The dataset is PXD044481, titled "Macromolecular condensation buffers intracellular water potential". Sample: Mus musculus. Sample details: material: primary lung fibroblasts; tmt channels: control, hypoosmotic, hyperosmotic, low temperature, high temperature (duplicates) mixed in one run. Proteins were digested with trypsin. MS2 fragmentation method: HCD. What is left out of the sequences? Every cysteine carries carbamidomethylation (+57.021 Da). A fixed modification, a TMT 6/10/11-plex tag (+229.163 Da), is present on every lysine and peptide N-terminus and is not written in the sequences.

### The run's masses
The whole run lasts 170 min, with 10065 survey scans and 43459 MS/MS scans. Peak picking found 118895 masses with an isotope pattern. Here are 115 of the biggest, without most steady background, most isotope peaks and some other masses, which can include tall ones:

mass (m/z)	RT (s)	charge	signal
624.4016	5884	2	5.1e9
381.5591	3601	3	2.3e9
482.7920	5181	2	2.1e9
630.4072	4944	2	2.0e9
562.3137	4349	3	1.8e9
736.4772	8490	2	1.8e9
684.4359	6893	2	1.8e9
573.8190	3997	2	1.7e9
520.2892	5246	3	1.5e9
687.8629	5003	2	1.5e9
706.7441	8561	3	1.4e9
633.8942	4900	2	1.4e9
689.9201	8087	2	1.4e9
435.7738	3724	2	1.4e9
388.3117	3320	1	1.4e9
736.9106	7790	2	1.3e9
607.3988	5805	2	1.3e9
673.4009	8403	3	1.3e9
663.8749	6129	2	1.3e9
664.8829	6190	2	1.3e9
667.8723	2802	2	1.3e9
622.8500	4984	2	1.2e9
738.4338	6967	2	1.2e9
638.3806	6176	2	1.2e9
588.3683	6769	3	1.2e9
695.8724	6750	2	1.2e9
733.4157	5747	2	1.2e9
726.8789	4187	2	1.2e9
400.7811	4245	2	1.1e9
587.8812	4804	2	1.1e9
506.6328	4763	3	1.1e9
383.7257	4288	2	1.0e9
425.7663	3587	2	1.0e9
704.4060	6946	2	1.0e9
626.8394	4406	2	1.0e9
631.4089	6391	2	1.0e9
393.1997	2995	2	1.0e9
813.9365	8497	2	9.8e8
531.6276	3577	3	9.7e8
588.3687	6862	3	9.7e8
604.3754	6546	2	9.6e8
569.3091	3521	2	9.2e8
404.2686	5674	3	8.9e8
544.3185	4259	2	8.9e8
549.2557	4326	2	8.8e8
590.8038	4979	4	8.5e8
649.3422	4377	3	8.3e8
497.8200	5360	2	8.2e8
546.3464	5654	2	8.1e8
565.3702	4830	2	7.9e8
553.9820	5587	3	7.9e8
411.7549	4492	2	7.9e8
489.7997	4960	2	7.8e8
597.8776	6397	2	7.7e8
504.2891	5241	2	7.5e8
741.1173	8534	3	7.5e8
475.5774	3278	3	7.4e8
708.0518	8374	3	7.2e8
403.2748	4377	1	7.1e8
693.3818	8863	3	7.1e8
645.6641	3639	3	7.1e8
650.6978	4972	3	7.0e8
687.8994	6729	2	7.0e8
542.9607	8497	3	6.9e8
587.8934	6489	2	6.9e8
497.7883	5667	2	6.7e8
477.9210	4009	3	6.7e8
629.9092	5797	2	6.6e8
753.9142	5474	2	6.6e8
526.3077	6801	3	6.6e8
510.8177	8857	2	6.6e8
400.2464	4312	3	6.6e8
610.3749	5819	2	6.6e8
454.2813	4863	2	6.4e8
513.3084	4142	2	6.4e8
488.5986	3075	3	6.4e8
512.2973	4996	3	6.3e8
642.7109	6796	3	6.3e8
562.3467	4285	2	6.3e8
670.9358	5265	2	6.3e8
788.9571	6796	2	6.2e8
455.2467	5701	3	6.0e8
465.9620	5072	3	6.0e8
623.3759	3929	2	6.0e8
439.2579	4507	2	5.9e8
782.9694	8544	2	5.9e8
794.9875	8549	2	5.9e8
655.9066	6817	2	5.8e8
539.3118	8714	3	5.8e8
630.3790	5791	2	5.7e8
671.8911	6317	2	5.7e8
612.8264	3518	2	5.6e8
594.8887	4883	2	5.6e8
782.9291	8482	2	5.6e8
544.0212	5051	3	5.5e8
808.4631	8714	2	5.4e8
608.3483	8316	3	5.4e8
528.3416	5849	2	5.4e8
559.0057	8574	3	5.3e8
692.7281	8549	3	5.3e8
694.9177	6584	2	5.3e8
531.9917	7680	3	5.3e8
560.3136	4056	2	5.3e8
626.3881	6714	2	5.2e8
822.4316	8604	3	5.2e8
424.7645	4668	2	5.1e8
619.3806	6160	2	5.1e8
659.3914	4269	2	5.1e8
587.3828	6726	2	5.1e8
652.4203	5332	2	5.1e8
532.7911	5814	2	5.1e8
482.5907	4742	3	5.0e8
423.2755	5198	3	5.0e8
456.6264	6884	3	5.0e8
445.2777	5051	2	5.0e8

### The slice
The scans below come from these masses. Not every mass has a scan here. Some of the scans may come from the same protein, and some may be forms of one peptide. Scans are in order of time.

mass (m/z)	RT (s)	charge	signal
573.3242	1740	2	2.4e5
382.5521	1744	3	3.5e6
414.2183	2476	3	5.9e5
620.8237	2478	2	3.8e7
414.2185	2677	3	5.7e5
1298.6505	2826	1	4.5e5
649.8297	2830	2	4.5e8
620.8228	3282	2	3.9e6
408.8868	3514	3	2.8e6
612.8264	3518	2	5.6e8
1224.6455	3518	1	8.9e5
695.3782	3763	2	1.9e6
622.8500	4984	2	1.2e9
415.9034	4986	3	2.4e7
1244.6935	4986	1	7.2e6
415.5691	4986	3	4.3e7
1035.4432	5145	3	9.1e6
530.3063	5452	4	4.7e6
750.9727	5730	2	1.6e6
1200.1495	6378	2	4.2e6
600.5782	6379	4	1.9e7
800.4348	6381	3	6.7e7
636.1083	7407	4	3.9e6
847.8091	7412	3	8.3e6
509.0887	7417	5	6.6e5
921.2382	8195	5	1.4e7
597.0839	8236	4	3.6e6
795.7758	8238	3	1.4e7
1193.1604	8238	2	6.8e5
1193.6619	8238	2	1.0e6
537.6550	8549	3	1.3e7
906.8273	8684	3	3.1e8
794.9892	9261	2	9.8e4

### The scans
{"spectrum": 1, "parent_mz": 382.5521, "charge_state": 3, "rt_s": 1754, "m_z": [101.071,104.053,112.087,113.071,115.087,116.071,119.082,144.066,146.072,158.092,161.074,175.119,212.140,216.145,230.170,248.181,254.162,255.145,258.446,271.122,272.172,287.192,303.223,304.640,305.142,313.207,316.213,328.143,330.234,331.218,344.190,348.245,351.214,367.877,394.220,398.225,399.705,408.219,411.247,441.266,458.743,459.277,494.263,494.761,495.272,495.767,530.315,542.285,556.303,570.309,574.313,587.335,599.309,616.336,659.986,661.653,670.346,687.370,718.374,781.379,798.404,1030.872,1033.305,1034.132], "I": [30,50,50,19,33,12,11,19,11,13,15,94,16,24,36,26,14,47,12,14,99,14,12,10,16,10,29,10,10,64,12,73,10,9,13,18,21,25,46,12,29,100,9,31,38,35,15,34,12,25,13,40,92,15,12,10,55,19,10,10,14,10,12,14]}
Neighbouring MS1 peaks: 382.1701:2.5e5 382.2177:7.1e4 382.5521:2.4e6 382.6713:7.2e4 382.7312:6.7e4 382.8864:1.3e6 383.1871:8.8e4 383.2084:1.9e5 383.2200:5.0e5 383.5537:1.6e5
Best hit: TQAGMRPR, very high
Protein: Collagen alpha-1(XII) chain (Col12a1, Q60847)
Explained peaks:
mz,ion
101.071,imm(Q)
104.053,imm(M)
112.087,imm(R-NH3)
158.092,y1-NH3
175.119,y1
230.170,tag ion
254.162,y2-H2O
255.145,y2-NH3
272.172,y2
303.223,a1
331.218,b1
344.190,y6++
399.705,y7-NH3++
408.219,y7++
411.247,y3-NH3
441.266,b2-H2O
459.277,b2
530.315,b3
542.285,y4-NH3
570.309,b4-NH3
587.335,b4
599.309,y5-NH3
616.336,y5
670.346,y6-NH3
687.370,y6
718.374,b5
798.404,y7-NH3

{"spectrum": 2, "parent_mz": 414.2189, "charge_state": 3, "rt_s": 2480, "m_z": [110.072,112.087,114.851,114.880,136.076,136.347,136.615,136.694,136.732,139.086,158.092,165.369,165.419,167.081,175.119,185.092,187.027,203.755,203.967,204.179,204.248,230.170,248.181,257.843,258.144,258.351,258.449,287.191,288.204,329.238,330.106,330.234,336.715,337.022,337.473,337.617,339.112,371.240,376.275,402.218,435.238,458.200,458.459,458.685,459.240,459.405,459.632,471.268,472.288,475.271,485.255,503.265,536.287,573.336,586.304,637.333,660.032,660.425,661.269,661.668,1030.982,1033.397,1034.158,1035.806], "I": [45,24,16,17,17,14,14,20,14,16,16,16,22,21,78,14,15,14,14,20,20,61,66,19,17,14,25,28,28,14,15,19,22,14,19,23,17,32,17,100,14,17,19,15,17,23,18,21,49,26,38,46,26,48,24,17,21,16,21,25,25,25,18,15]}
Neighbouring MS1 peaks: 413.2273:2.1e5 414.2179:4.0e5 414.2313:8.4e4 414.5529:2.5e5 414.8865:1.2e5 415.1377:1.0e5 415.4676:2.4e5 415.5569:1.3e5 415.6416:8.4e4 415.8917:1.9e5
Best hit: GDTTTTM(+15.99)LR, very high
Protein: Collagen alpha-1(XII) chain (Col12a1, Q60847)
Explained peaks:
mz,ion
112.087,imm(R-NH3)
158.092,y1-NH3
175.119,y1
230.170,tag ion
287.191,b1
288.204,y2
371.240,y3-CH4SO
402.218,b2
435.238,y3
472.288,y4-CH4SO
475.271,a3
485.255,b3-H2O
503.265,b3
536.287,y4
573.336,y5-CH4SO
586.304,b4-H2O
637.333,y5

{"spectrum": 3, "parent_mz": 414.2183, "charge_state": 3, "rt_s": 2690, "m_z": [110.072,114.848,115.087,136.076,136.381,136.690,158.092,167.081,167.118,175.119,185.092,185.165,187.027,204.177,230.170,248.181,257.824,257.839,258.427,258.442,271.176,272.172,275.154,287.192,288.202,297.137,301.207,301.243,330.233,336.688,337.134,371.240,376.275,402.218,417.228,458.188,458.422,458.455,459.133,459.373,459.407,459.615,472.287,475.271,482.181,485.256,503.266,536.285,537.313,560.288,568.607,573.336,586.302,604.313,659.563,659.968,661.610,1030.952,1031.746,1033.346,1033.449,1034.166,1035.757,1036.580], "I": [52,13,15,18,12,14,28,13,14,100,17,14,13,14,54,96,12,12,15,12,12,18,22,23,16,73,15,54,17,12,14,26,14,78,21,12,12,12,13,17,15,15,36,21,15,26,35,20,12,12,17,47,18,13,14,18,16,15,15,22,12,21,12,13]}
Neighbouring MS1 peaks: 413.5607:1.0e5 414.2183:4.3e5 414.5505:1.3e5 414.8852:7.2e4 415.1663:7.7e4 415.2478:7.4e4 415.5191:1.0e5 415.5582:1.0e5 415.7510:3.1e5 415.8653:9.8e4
Same precursor as scan 2, but 3 min later. Recurring here: scan 2's b1, b2, b3, y1, y2 and y4.
Best hit: GDTTTTM(+15.99)LR, very high
Protein: Collagen alpha-1(XII) chain (Col12a1, Q60847)
Explained peaks:
mz,ion
158.092,y1-NH3
175.119,y1
230.170,tag ion
271.176,y2-NH3
287.192,b1
288.202,y2
371.240,y3-CH4SO
402.218,b2
417.228,y3-H2O
472.287,y4-CH4SO
475.271,a3
485.256,b3-H2O
503.266,b3
536.285,y4
573.336,y5-CH4SO
586.302,b4-H2O
604.313,b4

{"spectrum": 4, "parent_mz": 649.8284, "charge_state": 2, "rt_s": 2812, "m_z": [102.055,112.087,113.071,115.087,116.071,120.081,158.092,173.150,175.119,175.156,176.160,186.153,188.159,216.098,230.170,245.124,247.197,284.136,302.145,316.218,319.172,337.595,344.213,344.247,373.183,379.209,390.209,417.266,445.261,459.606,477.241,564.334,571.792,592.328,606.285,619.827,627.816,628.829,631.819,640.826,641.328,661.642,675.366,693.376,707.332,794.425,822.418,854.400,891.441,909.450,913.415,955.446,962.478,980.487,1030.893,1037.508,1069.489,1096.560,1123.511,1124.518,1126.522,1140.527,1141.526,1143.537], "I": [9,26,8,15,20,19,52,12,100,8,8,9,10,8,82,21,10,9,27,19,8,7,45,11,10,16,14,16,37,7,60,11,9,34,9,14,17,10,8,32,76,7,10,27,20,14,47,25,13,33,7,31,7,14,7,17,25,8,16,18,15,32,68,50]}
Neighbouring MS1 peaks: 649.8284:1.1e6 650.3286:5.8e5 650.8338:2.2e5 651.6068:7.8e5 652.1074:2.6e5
Best hit: NTFTESAGSR, very high
Protein: Collagen alpha-1(XII) chain (Col12a1, Q60847)
Explained peaks:
mz,ion
102.055,imm(E)
112.087,imm(R-NH3)
120.081,imm(F)
158.092,y1-NH3
175.119,y1
216.098,int SAG
230.170,tag ion
245.124,y2-NH3
302.145,y3-NH3
316.218,a1
319.172,y3
344.213,b1
373.183,y4-NH3
390.209,y4
417.266,a2
445.261,b2
477.241,y5
564.334,a3
592.328,b3
606.285,y6
640.826,precursor-H2O++
675.366,b4-H2O
693.376,b4
707.332,y7
794.425,a5
822.418,b5
854.400,y8
891.441,b6-H2O
909.450,b6
955.446,y9
962.478,b7-H2O
980.487,b7
1037.508,b8

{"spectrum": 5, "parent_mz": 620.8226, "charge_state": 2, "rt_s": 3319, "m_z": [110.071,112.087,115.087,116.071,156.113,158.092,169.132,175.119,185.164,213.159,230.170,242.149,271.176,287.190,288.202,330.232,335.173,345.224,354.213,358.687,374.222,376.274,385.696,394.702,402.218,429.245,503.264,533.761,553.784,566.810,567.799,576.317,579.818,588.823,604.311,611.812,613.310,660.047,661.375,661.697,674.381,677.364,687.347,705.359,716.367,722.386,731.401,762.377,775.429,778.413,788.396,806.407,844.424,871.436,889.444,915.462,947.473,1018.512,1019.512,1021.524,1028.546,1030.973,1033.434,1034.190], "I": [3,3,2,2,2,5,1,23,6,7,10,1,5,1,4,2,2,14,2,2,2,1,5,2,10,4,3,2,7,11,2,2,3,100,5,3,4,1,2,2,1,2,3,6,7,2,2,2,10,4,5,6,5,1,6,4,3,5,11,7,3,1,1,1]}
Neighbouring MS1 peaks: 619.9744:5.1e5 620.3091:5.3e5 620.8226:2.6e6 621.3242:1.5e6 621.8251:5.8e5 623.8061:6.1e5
Same neutral mass as scan 3, in a different charge state, but 10 min later. Recurring here: scan 3's b1, b2, b3, b4, y1 and y2.
Best hit: GDTTTTM(+15.99)LR, very high
Protein: Collagen alpha-1(XII) chain (Col12a1, Q60847)
Explained peaks:
mz,ion
112.087,imm(R-NH3)
158.092,y1-NH3
175.119,y1
230.170,tag ion
271.176,y2-NH3
287.190,b1
288.202,y2
374.222,a2
402.218,b2
503.264,b3
576.317,a4
588.823,precursor-CH4SO++
604.311,b4
611.812,precursor-H2O++
674.381,y6-CH4SO
677.364,a5
687.347,b5-H2O
705.359,b5
775.429,y7-CH4SO
778.413,a6
788.396,b6-H2O
806.407,b6
889.444,b7-CH4SO

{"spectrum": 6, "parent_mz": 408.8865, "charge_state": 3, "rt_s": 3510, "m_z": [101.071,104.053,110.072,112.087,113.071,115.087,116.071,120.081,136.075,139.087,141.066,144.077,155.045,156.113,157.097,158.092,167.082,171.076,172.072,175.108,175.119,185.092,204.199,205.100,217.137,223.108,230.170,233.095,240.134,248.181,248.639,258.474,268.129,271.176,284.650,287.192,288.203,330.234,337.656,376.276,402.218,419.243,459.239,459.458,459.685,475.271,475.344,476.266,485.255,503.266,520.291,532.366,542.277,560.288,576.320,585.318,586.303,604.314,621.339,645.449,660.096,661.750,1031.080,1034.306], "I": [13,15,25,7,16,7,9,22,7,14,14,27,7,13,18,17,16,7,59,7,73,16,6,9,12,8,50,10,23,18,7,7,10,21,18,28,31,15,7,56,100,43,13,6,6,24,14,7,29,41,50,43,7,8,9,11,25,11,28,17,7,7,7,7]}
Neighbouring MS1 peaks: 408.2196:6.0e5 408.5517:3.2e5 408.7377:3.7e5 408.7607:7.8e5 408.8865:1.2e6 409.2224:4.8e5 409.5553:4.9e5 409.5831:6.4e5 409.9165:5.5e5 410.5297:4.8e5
Relative to scan 5, the neutral mass is about 15.99 Da lighter. Recurring here: that scan's b1, b2, b3, b4, y1 and y2.
Best hit: GDTTTTMLR, very high
Protein: Collagen alpha-1(XII) chain (Col12a1, Q60847)
Explained peaks:
mz,ion
104.053,imm(M)
112.087,imm(R-NH3)
158.092,y1-NH3
175.119,y1
205.100,int TM-CO
230.170,tag ion
233.095,int TM
271.176,y2-NH3
287.192,b1
288.203,y2
402.218,b2
419.243,y3
475.271,a3
485.255,b3-H2O
503.266,b3
520.291,y4
576.320,a4
586.303,b4-H2O
604.314,b4
621.339,y5

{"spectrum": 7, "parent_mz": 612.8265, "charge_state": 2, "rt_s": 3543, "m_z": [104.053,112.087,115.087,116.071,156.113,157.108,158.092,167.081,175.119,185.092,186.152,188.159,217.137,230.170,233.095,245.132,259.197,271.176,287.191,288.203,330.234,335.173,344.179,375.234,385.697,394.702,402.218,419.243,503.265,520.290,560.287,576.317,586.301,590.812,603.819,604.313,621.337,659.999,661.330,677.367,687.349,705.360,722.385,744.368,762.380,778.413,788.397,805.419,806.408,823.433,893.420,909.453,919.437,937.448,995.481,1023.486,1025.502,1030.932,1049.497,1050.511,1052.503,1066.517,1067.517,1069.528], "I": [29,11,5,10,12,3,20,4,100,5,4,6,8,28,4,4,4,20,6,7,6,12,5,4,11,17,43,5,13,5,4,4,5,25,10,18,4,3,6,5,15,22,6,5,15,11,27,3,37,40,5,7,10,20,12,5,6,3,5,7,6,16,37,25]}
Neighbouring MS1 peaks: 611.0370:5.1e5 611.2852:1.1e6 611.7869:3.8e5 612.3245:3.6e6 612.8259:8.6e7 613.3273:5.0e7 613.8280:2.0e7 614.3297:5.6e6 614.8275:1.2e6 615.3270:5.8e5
The same neutral mass as scan 6, at another charge. Shared peaks include scan 6's b2, b3, b4, y1, y2, y3, y4 and y5.
Best hit: GDTTTTMLR, very high
Protein: Collagen alpha-1(XII) chain (Col12a1, Q60847)
Explained peaks:
mz,ion
104.053,imm(M)
112.087,imm(R-NH3)
157.108,y1-H2O
158.092,y1-NH3
175.119,y1
217.137,int ML-CO
230.170,tag ion
233.095,int TM
245.132,int ML
259.197,a1
271.176,y2-NH3
287.191,b1
288.203,y2
402.218,b2
419.243,y3
503.265,b3
520.290,y4
576.317,a4
586.301,b4-H2O
603.819,precursor-H2O++
604.313,b4
621.337,y5
677.367,a5
687.349,b5-H2O
705.360,b5
722.385,y6
778.413,a6
788.397,b6-H2O
805.419,y7-H2O
806.408,b6
823.433,y7
909.453,a7
919.437,b7-H2O
937.448,b7

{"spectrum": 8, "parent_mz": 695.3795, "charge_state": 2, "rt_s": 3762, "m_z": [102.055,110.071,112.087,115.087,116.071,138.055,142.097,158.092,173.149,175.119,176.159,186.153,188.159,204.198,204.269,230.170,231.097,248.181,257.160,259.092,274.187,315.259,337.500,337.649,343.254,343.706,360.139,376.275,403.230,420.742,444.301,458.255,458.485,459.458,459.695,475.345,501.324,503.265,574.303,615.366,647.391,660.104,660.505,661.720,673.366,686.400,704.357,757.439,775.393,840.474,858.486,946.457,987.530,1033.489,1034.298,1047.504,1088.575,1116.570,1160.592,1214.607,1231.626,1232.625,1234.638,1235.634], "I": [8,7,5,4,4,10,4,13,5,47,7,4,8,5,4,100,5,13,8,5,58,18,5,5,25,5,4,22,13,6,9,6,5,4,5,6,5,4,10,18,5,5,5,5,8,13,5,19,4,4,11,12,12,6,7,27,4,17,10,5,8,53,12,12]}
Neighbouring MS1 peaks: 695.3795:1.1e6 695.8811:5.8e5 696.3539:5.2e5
Best hit: LTGNAATEEVR, very high
Protein: Collagen alpha-1(XII) chain (Col12a1, Q60847)
Explained peaks:
mz,ion
102.055,imm(E)
112.087,imm(R-NH3)
158.092,y1-NH3
175.119,y1
230.170,tag ion
231.097,int TE
257.160,y2-NH3
259.092,int EE
274.187,y2
315.259,a1
343.254,b1
360.139,int TEE
403.230,y3
444.301,b2
501.324,b3
615.366,b4
686.400,b5
704.357,y6
757.439,b6
775.393,y7
840.474,b7-H2O
858.486,b7
946.457,y9
987.530,b8
1047.504,y10
1088.575,a9
1116.570,b9

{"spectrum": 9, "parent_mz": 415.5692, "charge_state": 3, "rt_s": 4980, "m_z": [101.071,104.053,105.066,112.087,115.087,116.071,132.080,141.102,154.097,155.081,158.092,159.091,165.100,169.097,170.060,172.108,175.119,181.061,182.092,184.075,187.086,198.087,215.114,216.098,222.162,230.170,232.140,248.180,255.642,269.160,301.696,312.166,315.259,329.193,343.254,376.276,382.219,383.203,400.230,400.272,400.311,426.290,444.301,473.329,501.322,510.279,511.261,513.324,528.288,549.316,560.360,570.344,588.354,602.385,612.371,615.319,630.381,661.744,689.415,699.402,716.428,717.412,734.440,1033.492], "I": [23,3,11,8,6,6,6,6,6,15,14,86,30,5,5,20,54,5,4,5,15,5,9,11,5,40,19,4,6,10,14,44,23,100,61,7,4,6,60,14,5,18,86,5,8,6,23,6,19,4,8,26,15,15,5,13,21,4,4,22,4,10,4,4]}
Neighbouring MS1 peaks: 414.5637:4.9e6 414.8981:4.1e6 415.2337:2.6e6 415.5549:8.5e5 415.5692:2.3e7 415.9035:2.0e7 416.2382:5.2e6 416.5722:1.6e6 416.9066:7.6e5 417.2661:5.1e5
Best hit: LTWSQAPGR, very high
Protein: Collagen alpha-1(XII) chain (Col12a1, Q60847)
Explained peaks:
mz,ion
101.071,imm(Q)
112.087,imm(R-NH3)
141.102,int AP-CO
155.081,int PG
158.092,y1-NH3
159.091,imm(W)
165.100,y3++
169.097,int AP
175.119,y1
198.087,int SQ-H2O
215.114,y2-NH3
216.098,int SQ
230.170,tag ion
232.140,y2
312.166,y3-NH3
315.259,a1
329.193,y3
343.254,b1
382.219,y4-H2O
383.203,y4-NH3
400.230,y4
426.290,b2-H2O
444.301,b2
511.261,y5-NH3
528.288,y5
602.385,a3
612.371,b3-H2O
615.319,y6
630.381,b3
689.415,a4
699.402,b4-H2O
717.412,b4

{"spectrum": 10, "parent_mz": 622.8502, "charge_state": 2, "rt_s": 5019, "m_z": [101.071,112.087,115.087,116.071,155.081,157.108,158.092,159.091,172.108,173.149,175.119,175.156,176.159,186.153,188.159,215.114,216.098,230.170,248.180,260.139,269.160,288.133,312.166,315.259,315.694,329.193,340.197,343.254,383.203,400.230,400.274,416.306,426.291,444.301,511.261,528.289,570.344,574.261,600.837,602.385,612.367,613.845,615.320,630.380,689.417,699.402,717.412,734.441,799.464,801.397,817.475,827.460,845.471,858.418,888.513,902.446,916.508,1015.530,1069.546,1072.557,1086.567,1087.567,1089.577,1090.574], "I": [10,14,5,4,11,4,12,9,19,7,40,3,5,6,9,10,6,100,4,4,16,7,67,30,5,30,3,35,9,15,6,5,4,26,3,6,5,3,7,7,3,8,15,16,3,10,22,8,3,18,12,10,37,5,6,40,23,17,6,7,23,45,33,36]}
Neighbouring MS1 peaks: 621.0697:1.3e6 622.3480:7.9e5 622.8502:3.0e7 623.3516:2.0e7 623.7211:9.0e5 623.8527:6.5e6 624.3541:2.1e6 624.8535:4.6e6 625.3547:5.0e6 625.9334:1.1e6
The same neutral mass as scan 9, at another charge. Recurring here: that scan's b2, b3, b4, y1, y3, y4, y5 and y6.
Best hit: LTWSQAPGR, very high
Protein: Collagen alpha-1(XII) chain (Col12a1, Q60847)
Explained peaks:
mz,ion
101.071,imm(Q)
112.087,imm(R-NH3)
155.081,int PG
157.108,y1-H2O
158.092,y1-NH3
159.091,imm(W)
175.119,y1
215.114,y2-NH3
216.098,int SQ
230.170,tag ion
260.139,int TW-CO
288.133,int TW
312.166,y3-NH3
315.259,a1
329.193,y3
343.254,b1
383.203,y4-NH3
400.230,y4
416.306,a2
426.291,b2-H2O
444.301,b2
511.261,y5-NH3
528.289,y5
602.385,a3
612.367,b3-H2O
613.845,precursor-H2O++
615.320,y6
630.380,b3
689.417,a4
699.402,b4-H2O
717.412,b4
801.397,y7
817.475,a5
827.460,b5-H2O
845.471,b5
888.513,a6
902.446,y8
916.508,b6

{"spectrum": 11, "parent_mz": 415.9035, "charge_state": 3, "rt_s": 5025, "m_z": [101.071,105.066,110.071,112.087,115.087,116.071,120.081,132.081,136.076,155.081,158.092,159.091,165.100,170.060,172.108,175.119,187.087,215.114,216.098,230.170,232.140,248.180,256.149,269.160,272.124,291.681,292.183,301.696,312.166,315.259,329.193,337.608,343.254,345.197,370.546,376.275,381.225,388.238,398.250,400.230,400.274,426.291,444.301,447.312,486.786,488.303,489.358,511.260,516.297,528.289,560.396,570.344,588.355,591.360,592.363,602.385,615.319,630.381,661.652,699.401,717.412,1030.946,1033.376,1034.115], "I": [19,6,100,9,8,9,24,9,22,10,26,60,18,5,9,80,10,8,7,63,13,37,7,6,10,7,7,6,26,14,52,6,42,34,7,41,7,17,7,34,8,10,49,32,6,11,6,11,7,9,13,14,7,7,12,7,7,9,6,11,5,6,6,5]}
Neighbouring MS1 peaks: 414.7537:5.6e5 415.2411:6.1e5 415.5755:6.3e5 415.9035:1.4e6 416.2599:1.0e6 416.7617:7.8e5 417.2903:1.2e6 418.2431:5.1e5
Best hit: LTWSQAPGR with an M+1 precursor, very high
Protein: Collagen alpha-1(XII) chain (Col12a1, Q60847)
Explained peaks:
mz,ion
101.071,imm(Q)
112.087,imm(R-NH3)
155.081,int PG
158.092,y1-NH3
159.091,imm(W)
165.100,y3++
175.119,y1
215.114,y2-NH3
216.098,int SQ
230.170,tag ion
232.140,y2
312.166,y3-NH3
315.259,a1
329.193,y3
343.254,b1
400.230,y4
426.291,b2-H2O
444.301,b2
511.260,y5-NH3
528.289,y5
602.385,a3
615.319,y6
630.381,b3
699.401,b4-H2O
717.412,b4

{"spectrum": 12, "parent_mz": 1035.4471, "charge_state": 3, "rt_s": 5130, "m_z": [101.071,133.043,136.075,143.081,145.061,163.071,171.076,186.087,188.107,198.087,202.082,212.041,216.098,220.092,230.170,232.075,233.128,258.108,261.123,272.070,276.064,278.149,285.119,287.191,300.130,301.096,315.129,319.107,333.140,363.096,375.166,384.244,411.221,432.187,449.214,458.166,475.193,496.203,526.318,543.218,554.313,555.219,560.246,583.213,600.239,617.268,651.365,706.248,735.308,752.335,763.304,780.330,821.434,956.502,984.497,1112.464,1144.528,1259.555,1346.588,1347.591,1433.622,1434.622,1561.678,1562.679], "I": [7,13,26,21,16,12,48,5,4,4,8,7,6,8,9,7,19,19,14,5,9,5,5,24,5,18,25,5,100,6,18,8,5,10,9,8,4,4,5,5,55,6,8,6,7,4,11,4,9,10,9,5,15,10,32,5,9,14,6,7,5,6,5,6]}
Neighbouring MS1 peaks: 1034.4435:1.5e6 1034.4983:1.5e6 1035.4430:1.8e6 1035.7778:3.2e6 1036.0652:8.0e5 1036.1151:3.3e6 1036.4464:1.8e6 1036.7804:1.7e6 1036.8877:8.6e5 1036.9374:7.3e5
Best hit: GPP(+15.99)GPP(+15.99)GYCDSSQCASIPYNGQGYP(+15.99)GSG, moderate
Protein: a variant or close relative of Collagen alpha-1(XII) chain (Col12a1, Q60847), if the peptide is right
Explained peaks:
mz,ion
101.071,imm(Q)
133.043,imm(C(cam))
136.075,imm(Y)
143.081,int P(+15.99)G-CO
145.061,y2-H2O
163.071,y2
171.076,int P(+15.99)G
186.087,int GQ
198.087,int SQ-H2O
202.082,y3-H2O
216.098,int SQ
220.092,y3
230.170,tag ion
232.075,int CA
233.128,int PY-CO
258.108,int P(+15.99)GS
261.123,int PY
276.064,int CD
287.191,b1
300.130,int NGQ
301.096,int CAS-H2O
315.129,y4-H2O
319.107,int CAS
333.140,y4
363.096,int CDS
375.166,int PYN
384.244,b2
432.187,int CASI
496.203,y5
526.318,a4
554.313,b4
560.246,int PYNGQ
617.268,int PYNGQG
651.365,b5
706.248,int PP(+15.99)GYCD
821.434,b7
956.502,a8
984.497,b8
1112.464,y11
1144.528,b9
1259.555,b10
1346.588,b11
1347.591,b11 iso1
1433.622,b12
1434.622,b12 iso1
1561.678,b13
1562.679,b13 iso1

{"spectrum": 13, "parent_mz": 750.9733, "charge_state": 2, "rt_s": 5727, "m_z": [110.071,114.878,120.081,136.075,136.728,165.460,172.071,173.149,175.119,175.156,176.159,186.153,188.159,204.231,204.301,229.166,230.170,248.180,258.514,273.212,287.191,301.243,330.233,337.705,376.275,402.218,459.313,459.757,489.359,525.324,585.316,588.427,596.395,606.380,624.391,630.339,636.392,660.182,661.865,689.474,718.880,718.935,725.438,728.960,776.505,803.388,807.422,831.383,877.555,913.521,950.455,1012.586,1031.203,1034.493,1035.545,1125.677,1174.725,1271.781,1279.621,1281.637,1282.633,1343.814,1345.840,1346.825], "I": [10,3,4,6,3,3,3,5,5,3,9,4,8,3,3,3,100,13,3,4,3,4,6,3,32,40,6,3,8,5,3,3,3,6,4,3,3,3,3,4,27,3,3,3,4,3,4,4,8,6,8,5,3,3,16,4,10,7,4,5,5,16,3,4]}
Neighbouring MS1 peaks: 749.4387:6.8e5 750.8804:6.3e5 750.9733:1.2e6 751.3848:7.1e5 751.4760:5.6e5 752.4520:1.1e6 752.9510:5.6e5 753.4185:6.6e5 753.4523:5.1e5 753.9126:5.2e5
Best hit: PPTVTSTVLK, very high
Protein: Collagen alpha-1(XII) chain (Col12a1, Q60847)
Explained peaks:
mz,ion
230.170,tag ion
376.275,y1
489.359,y2
525.324,b3
588.427,y3
596.395,a4
606.380,b4-H2O
624.391,b4
689.474,y4
725.438,b5
776.505,y5
877.555,y6
913.521,b7
1012.586,b8
1125.677,b9
1174.725,y9

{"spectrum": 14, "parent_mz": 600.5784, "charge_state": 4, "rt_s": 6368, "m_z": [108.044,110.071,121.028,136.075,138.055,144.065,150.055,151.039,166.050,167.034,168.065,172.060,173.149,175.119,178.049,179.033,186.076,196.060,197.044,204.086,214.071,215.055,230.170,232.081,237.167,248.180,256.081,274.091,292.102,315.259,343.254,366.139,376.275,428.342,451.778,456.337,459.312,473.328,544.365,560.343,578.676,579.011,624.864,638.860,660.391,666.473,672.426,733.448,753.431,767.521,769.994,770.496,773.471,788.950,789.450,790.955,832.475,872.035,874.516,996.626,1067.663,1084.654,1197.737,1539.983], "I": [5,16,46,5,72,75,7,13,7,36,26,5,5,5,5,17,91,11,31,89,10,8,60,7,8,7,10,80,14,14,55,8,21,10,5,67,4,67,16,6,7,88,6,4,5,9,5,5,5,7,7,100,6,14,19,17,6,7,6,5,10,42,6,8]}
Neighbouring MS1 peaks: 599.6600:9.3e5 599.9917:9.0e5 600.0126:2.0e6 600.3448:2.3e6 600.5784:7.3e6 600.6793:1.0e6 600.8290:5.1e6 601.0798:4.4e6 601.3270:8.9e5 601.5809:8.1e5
Best hit: LIPLTTQAPK with O-linked sugar of composition HexNAc2Hex1NeuAc1 (+859.307 Da); the site is not settled, high
Protein: Collagen alpha-1(XII) chain (Col12a1, Q60847)
Explained peaks:
mz,ion
138.055,HexNAc fragment oxonium
144.065,HexNAc fragment oxonium
168.065,HexNAc-2H2O oxonium
186.076,HexNAc-H2O oxonium
204.086,HexNAc oxonium
230.170,tag ion
237.167,y2++
274.091,NeuAc-H2O oxonium
292.102,NeuAc oxonium
315.259,a1
343.254,b1
366.139,HexHexNAc oxonium
376.275,y1
428.342,a2
456.337,b2
473.328,y2
544.365,y3
666.473,b4
672.426,y4
767.521,b5
770.496,Y0++
773.471,y5
872.035,Y1++
874.516,y6
996.626,b7
1067.663,b8
1084.654,y8
1197.737,y9
1539.983,Y0

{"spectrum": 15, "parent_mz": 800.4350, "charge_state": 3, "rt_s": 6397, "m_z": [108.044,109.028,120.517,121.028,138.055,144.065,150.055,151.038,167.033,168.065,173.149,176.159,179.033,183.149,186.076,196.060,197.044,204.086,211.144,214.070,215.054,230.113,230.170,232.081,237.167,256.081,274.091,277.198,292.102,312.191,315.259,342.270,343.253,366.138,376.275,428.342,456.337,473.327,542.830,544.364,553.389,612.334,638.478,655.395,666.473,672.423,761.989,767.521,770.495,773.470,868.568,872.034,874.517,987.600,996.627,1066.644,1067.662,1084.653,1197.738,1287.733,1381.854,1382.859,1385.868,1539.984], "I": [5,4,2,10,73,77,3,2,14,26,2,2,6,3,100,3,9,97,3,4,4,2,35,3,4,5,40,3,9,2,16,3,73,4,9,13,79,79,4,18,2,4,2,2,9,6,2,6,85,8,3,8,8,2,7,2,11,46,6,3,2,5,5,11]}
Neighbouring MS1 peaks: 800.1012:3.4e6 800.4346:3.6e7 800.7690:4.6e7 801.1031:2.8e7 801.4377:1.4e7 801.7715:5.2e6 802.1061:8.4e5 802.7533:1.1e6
Best hit: LIPLTTQAPK plus O-linked sugar of composition HexNAc2Hex1NeuAc1 (+859.307 Da), site not determined, high
Protein: Collagen alpha-1(XII) chain (Col12a1, Q60847)
Explained peaks:
mz,ion
138.055,HexNAc fragment oxonium
144.065,HexNAc fragment oxonium
168.065,HexNAc-2H2O oxonium
183.149,int IP-CO
186.076,HexNAc-H2O oxonium
204.086,HexNAc oxonium
211.144,int IP
230.113,int TQ
230.170,tag ion
237.167,y2++
274.091,NeuAc-H2O oxonium
292.102,NeuAc oxonium
312.191,int PLT
315.259,a1
343.253,b1
366.138,HexHexNAc oxonium
376.275,y1
428.342,a2
456.337,b2
473.327,y2
542.830,y8++
544.364,y3
553.389,b3
612.334,int PLTTQA
638.478,a4
655.395,y4-NH3
666.473,b4
672.423,y4
767.521,b5
770.495,Y0++
773.470,y5
868.568,b6
872.034,Y1++
874.517,y6
987.600,y7
996.627,b7
1066.644,y8-H2O
1067.662,b8
1084.653,y8
1197.738,y9
1539.984,Y0

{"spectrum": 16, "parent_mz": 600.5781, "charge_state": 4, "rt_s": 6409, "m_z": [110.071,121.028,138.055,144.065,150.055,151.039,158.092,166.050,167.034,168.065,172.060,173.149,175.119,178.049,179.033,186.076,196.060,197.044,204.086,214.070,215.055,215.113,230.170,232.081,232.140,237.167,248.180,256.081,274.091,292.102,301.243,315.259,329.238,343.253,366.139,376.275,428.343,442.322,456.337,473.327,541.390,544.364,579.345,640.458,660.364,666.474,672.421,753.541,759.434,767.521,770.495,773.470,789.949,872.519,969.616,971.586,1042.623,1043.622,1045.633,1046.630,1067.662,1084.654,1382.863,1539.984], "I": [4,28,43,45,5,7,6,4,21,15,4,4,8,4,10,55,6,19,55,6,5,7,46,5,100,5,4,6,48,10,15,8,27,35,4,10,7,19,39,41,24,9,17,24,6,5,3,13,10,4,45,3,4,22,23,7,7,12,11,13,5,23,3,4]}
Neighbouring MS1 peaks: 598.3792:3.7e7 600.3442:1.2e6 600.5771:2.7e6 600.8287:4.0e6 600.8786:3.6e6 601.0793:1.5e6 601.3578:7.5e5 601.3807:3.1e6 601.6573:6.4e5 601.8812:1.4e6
Best hit: LIPLTTQAPK + O-linked sugar of composition HexNAc2Hex1NeuAc1 (+859.307 Da) (site open), high
Protein: Collagen alpha-1(XII) chain (Col12a1, Q60847)
Explained peaks:
mz,ion
138.055,HexNAc fragment oxonium
144.065,HexNAc fragment oxonium
168.065,HexNAc-2H2O oxonium
186.076,HexNAc-H2O oxonium
204.086,HexNAc oxonium
230.170,tag ion
237.167,y2++
274.091,NeuAc-H2O oxonium
292.102,NeuAc oxonium
315.259,a1
343.253,b1
366.139,HexHexNAc oxonium
376.275,y1
428.343,a2
456.337,b2
473.327,y2
544.364,y3
666.474,b4
672.421,y4
767.521,b5
770.495,Y0++
773.470,y5
1067.662,b8
1084.654,y8
1539.984,Y0

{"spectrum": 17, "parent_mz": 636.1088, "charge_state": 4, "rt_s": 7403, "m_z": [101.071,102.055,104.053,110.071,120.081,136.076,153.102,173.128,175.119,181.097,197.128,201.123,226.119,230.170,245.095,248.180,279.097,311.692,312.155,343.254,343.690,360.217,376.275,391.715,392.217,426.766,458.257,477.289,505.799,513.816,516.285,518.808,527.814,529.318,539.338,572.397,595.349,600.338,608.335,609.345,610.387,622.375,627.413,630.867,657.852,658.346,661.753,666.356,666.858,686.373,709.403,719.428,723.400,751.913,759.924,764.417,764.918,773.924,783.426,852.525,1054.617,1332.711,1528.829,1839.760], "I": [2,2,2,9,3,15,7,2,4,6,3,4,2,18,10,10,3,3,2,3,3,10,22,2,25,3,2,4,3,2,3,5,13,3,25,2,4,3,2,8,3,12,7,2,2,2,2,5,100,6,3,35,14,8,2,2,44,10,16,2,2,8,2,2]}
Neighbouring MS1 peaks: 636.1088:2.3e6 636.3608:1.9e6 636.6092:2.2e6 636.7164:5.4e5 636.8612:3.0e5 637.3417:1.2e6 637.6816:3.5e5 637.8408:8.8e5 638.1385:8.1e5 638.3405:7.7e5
Best hit: RLQPQTTYDITVLPM(+15.99)YK, very high
Protein: Collagen alpha-1(XII) chain (Col12a1, Q60847)
Explained peaks:
mz,ion
101.071,imm(Q)
104.053,imm(M)
136.076,imm(Y)
173.128,int TV-CO
201.123,int TV
226.119,int QP
230.170,tag ion
245.095,int PM(+15.99)
279.097,int YD
311.692,y3-CH4SO++
343.690,y3++
360.217,y4-CH4SO++
376.275,y1
392.217,y4++
426.766,b5++
477.289,b6++
518.808,b7-H2O++
527.814,b7++
539.338,y2
600.338,b8-H2O++
609.345,b8++
610.387,b3-NH3
622.375,y3-CH4SO
627.413,b3
657.852,b9-H2O++
658.346,b9-NH3++
666.858,b9++
686.373,y3
719.428,y4-CH4SO
723.400,b10++
764.918,b11-H2O++
773.924,b11++
783.426,y4
852.525,b5
1054.617,b7
1332.711,b9
1528.829,b11-H2O

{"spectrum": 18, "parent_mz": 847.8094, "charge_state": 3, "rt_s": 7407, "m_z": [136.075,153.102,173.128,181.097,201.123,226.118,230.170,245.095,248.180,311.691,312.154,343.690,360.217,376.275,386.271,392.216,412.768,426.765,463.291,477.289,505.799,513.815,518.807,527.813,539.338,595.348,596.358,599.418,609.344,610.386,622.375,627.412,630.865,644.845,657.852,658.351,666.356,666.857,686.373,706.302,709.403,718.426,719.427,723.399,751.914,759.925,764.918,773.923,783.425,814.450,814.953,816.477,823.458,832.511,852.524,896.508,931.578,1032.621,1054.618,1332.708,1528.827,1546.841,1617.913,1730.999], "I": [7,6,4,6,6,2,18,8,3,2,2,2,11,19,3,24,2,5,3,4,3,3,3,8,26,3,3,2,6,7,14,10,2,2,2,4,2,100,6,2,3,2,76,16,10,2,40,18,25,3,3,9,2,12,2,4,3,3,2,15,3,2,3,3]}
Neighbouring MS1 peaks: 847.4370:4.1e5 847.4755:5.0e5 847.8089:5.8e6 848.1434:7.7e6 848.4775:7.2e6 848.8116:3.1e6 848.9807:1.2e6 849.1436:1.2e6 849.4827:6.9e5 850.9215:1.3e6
The same neutral mass as scan 17, at another charge and at about the same time. Shared peaks include that scan's b10++, b11++, y1, y2, y3, y3++, y4 and y4++.
Best hit: RLQPQTTYDITVLPM(+15.99)YK, very high
Protein: Collagen alpha-1(XII) chain (Col12a1, Q60847)
Explained peaks:
mz,ion
136.075,imm(Y)
173.128,int TV-CO
201.123,int TV
226.118,int QP
230.170,tag ion
245.095,int PM(+15.99)
311.691,y3-CH4SO++
343.690,y3++
360.217,y4-CH4SO++
376.275,y1
386.271,b1
392.216,y4++
426.765,b5++
477.289,b6++
518.807,b7-H2O++
527.813,b7++
539.338,y2
596.358,y8-H2O++
599.418,a3
609.344,b8++
610.386,b3-NH3
622.375,y3-CH4SO
627.412,b3
657.852,b9-H2O++
658.351,b9-NH3++
666.857,b9++
686.373,y3
706.302,int PQTTYD
719.427,y4-CH4SO
723.399,b10++
764.918,b11-H2O++
773.923,b11++
783.425,y4
814.450,b12-H2O++
814.953,b12-H2O++ iso1
823.458,b12++
832.511,y5-CH4SO
852.524,b5
896.508,y5
931.578,y6-CH4SO
1032.621,y7-CH4SO
1054.618,b7
1332.708,b9
1528.827,b11-H2O
1546.841,b11

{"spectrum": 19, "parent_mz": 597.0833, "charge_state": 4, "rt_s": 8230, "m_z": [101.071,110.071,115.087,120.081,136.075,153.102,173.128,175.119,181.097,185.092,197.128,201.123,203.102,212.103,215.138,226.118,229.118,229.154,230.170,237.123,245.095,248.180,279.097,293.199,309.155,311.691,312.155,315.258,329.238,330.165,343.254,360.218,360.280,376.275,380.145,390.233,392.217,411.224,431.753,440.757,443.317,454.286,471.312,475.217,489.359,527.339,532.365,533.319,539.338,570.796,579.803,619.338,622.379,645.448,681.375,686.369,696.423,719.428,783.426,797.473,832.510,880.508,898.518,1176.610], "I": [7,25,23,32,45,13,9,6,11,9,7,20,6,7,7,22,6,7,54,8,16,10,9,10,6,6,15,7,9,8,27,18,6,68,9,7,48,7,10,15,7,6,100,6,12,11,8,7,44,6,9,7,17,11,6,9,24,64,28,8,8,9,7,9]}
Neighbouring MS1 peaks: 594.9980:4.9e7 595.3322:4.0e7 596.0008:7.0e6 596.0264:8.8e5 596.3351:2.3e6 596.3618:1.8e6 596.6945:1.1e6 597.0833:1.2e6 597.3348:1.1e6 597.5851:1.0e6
Compared with scan 17, this peptide measures about 156.10 Da lighter. The peaks in common include scan 17's y1, y2, y3, y4 and y4++. Moved by the same mass: that scan's b3 to 471.312 (b2 here), b5 to 696.423 (b4 here), b7 to 898.518 (b6 here), b9 to 1176.610 (b8 here).
Best hit: LQPQTTYDITVLPM(+15.99)YK, very high
Protein: Collagen alpha-1(XII) chain (Col12a1, Q60847)
Explained peaks:
mz,ion
101.071,imm(Q)
136.075,imm(Y)
173.128,int TV-CO
185.092,int TT-H2O
197.128,int IT-H2O
201.123,int TV
203.102,int TT
215.138,int IT
226.118,int QP
229.118,int DI
230.170,tag ion
245.095,int PM(+15.99)
279.097,int YD
312.155,int DIT-H2O
315.258,a1
330.165,int DIT
343.254,b1
360.218,y4-CH4SO++
376.275,y1
380.145,int TYD
392.217,y4++
443.317,a2
454.286,b2-NH3
471.312,b2
539.338,y2
622.379,y3-CH4SO
686.369,y3
696.423,b4
719.428,y4-CH4SO
783.426,y4
797.473,b5
832.510,y5-CH4SO
880.508,b6-H2O
898.518,b6
1176.610,b8

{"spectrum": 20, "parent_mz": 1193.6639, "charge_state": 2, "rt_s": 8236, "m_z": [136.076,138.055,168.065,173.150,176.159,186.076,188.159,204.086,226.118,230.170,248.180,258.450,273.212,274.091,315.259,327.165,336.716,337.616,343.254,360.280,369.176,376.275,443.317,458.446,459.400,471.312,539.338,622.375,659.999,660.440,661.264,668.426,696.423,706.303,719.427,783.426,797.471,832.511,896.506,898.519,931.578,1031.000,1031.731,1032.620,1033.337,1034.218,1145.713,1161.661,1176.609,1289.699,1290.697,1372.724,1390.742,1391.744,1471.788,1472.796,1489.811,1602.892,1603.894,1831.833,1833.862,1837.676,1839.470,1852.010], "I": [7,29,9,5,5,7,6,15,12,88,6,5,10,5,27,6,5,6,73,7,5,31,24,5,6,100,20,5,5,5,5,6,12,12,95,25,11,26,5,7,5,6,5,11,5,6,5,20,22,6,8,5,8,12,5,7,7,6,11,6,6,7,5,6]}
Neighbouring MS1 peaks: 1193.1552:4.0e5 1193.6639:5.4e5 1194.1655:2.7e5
Best hit: LQPQTTYDITVLPM(+15.99)YK with an M+1 precursor, high; alternatively LQPQTTYDITVLP(+15.99)MYK with an M+1 precursor, very low
The fragments leave the site open.
Protein: Collagen alpha-1(XII) chain (Col12a1, Q60847)
Explained peaks (top candidate):
mz,ion
136.076,imm(Y)
226.118,int QP
230.170,tag ion
315.259,a1
327.165,int PQT
343.254,b1
376.275,y1
443.317,a2
471.312,b2
539.338,y2
622.375,y3-CH4SO
668.426,a4
696.423,b4
706.303,int PQTTYD
719.427,y4-CH4SO
783.426,y4
797.471,b5
832.511,y5-CH4SO
896.506,y5
898.519,b6
931.578,y6-CH4SO
1032.620,y7-CH4SO
1145.713,y8-CH4SO
1176.609,b8
1289.699,b9
1290.697,b9 iso1
1372.724,b10-H2O
1390.742,b10
1391.744,b10 iso1
1471.788,b11-H2O
1472.796,b11-H2O iso1
1489.811,b11
1602.892,b12
1603.894,b12 iso1

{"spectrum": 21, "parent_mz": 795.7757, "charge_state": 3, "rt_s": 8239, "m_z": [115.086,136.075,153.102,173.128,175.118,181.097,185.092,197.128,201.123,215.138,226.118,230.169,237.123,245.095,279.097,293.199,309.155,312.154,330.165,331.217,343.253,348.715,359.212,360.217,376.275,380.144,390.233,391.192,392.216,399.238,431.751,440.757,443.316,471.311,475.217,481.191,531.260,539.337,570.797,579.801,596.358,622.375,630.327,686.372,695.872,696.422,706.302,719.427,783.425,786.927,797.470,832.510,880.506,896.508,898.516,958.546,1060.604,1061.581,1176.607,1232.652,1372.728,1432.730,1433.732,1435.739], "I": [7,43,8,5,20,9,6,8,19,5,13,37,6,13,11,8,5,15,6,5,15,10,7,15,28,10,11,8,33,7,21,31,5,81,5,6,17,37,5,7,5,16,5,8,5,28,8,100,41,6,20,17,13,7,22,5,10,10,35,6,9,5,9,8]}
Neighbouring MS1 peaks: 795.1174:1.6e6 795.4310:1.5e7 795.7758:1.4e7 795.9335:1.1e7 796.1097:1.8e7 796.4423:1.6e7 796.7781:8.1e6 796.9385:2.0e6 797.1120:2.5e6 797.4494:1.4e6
Same neutral mass as scan 19, in a different charge state and at about the same time. Shared peaks include that scan's b5, b6, b8, y1, y2, y3, y4 and y4++.
Best hit: LQPQTTYDITVLPM(+15.99)YK, very high
Protein: Collagen alpha-1(XII) chain (Col12a1, Q60847)
Explained peaks:
mz,ion
136.075,imm(Y)
173.128,int TV-CO
197.128,int IT-H2O
201.123,int TV
215.138,int IT
226.118,int QP
230.169,tag ion
245.095,int PM(+15.99)
279.097,int YD
312.154,int DIT-H2O
330.165,int DIT
343.253,b1
360.217,y4-CH4SO++
376.275,y1
380.144,int TYD
392.216,y4++
443.316,a2
471.311,b2
481.191,int TTYD
539.337,y2
596.358,y8-H2O++
622.375,y3-CH4SO
686.372,y3
696.422,b4
706.302,int PQTTYD
719.427,y4-CH4SO
783.425,y4
797.470,b5
832.510,y5-CH4SO
880.506,b6-H2O
896.508,y5
898.516,b6
1061.581,b7
1176.607,b8
1372.728,b10-H2O

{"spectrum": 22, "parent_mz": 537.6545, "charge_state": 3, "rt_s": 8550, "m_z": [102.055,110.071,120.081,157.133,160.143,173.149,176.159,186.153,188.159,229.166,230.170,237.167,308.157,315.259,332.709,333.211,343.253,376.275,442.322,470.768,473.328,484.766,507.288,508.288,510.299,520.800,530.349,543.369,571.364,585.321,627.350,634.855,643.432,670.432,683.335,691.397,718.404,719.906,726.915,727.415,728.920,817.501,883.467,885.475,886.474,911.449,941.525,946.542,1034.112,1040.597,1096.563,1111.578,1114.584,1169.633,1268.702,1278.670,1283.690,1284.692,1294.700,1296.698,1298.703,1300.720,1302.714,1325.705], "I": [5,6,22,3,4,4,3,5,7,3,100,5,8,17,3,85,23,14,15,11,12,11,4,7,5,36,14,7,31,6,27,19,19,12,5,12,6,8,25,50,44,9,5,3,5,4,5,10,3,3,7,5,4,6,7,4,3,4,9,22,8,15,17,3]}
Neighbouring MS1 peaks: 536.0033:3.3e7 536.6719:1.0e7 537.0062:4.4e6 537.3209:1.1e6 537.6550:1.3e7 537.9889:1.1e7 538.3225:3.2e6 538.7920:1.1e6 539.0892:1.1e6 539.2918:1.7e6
Best hit: IVEVFEIGPK with a sodium ion in place of a proton (+21.982 Da) (unlocalised), high
Protein: Collagen alpha-1(XII) chain (Col12a1, Q60847)
Explained peaks:
mz,ion
102.055,imm(E)
120.081,imm(F)
230.170,tag ion
237.167,y2++
315.259,a1
343.253,b1
376.275,y1
442.322,b2
473.328,y2
520.800,y7++
530.349,y3
543.369,a3
571.364,b3
585.321,y8++
634.855,y9++
643.432,y4
670.432,b4
817.501,b5
941.525,y6
1040.597,y7
1169.633,y8
1268.702,y9

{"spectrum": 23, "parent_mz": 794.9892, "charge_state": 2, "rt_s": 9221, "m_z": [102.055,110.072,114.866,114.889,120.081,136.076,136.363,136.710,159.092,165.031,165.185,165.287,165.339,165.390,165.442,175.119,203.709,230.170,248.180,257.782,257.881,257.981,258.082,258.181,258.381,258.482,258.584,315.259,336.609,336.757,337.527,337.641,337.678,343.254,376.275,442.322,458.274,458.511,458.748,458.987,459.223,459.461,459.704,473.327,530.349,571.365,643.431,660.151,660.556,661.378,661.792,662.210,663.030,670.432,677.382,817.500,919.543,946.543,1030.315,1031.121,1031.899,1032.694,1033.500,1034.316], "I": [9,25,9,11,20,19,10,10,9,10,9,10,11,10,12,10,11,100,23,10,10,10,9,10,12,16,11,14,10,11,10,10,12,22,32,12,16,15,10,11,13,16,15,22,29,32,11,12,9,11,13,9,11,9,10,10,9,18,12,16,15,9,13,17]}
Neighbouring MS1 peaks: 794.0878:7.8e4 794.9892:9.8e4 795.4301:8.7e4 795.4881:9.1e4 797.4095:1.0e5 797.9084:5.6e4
Relative to scan 22, the neutral mass is about 21.98 Da lighter. Recurring here: that scan's b2, b3, b4, b5, y1, y2, y3 and y4. Shifted by that mass: scan 22's y6 to 919.543.
Best hit: IVEVFEIGPK, very high
Protein: Collagen alpha-1(XII) chain (Col12a1, Q60847)
Explained peaks:
mz,ion
102.055,imm(E)
120.081,imm(F)
230.170,tag ion
315.259,a1
343.254,b1
376.275,y1
442.322,b2
473.327,y2
530.349,y3
571.365,b3
643.431,y4
670.432,b4
817.500,b5
919.543,y6
946.543,b6

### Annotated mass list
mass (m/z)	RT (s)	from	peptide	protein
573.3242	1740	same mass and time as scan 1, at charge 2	TQAGMRPR	Col12a1
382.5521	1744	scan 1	TQAGMRPR	Col12a1
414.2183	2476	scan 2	GDTTTTM(+15.99)LR	Col12a1
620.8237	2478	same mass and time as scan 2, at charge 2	GDTTTTM(+15.99)LR	Col12a1
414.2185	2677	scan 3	GDTTTTM(+15.99)LR	Col12a1
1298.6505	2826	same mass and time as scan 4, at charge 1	NTFTESAGSR	Col12a1
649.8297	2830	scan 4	NTFTESAGSR	Col12a1
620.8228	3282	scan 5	GDTTTTM(+15.99)LR	Col12a1
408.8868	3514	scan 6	GDTTTTMLR	Col12a1
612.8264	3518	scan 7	GDTTTTMLR	Col12a1
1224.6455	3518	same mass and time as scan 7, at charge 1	GDTTTTMLR	Col12a1
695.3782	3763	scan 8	LTGNAATEEVR	Col12a1
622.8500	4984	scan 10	LTWSQAPGR	Col12a1
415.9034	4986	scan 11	LTWSQAPGR with an M+1 precursor	Col12a1
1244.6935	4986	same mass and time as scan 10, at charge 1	LTWSQAPGR	Col12a1
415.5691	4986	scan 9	LTWSQAPGR	Col12a1
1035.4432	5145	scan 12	GPP(+15.99)GPP(+15.99)GYCDSSQCASIPYNGQGYP(+15.99)GSG (uncertain)	a variant or close relative of Col12a1, if the peptide is right
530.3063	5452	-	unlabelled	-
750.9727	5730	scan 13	PPTVTSTVLK	Col12a1
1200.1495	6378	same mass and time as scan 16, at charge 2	LIPLTTQAPK with O-linked sugar of composition HexNAc2Hex1NeuAc1 (+859.307 Da) (unlocalised)	Col12a1
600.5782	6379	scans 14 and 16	LIPLTTQAPK with O-linked sugar of composition HexNAc2Hex1NeuAc1 (+859.307 Da) (unlocalised)	Col12a1
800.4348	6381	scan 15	LIPLTTQAPK + O-linked sugar of composition HexNAc2Hex1NeuAc1 (+859.307 Da) (site open)	Col12a1
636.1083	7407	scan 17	RLQPQTTYDITVLPM(+15.99)YK	Col12a1
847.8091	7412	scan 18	RLQPQTTYDITVLPM(+15.99)YK	Col12a1
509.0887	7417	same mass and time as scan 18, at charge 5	RLQPQTTYDITVLPM(+15.99)YK	Col12a1
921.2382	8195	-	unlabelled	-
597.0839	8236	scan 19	LQPQTTYDITVLPM(+15.99)YK	Col12a1
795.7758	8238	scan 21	LQPQTTYDITVLPM(+15.99)YK	Col12a1
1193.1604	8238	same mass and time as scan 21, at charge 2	LQPQTTYDITVLPM(+15.99)YK	Col12a1
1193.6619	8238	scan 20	LQPQTTYDITVLPM(+15.99)YK with an M+1 precursor (site uncertain)	Col12a1
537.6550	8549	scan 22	IVEVFEIGPK + a sodium ion in place of a proton (+21.982 Da) (site open)	Col12a1
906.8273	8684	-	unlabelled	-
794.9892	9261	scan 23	IVEVFEIGPK	Col12a1

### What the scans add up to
- Scans 1, 2, 3, 4, 5, 6, 7, 8, 9, 10, 11, 13, 14, 15, 16, 17, 18, 19, 20, 21, 22 and 23: 10 peptides of Collagen alpha-1(XII) chain (Col12a1, Q60847). These scans cover residues 229-238, 741-749, 804-814, 863-871, 1044-1070, 1225-1234, 1292-1299 and 1746-1755 of its 3120 residues. Scan 12 may belong here too.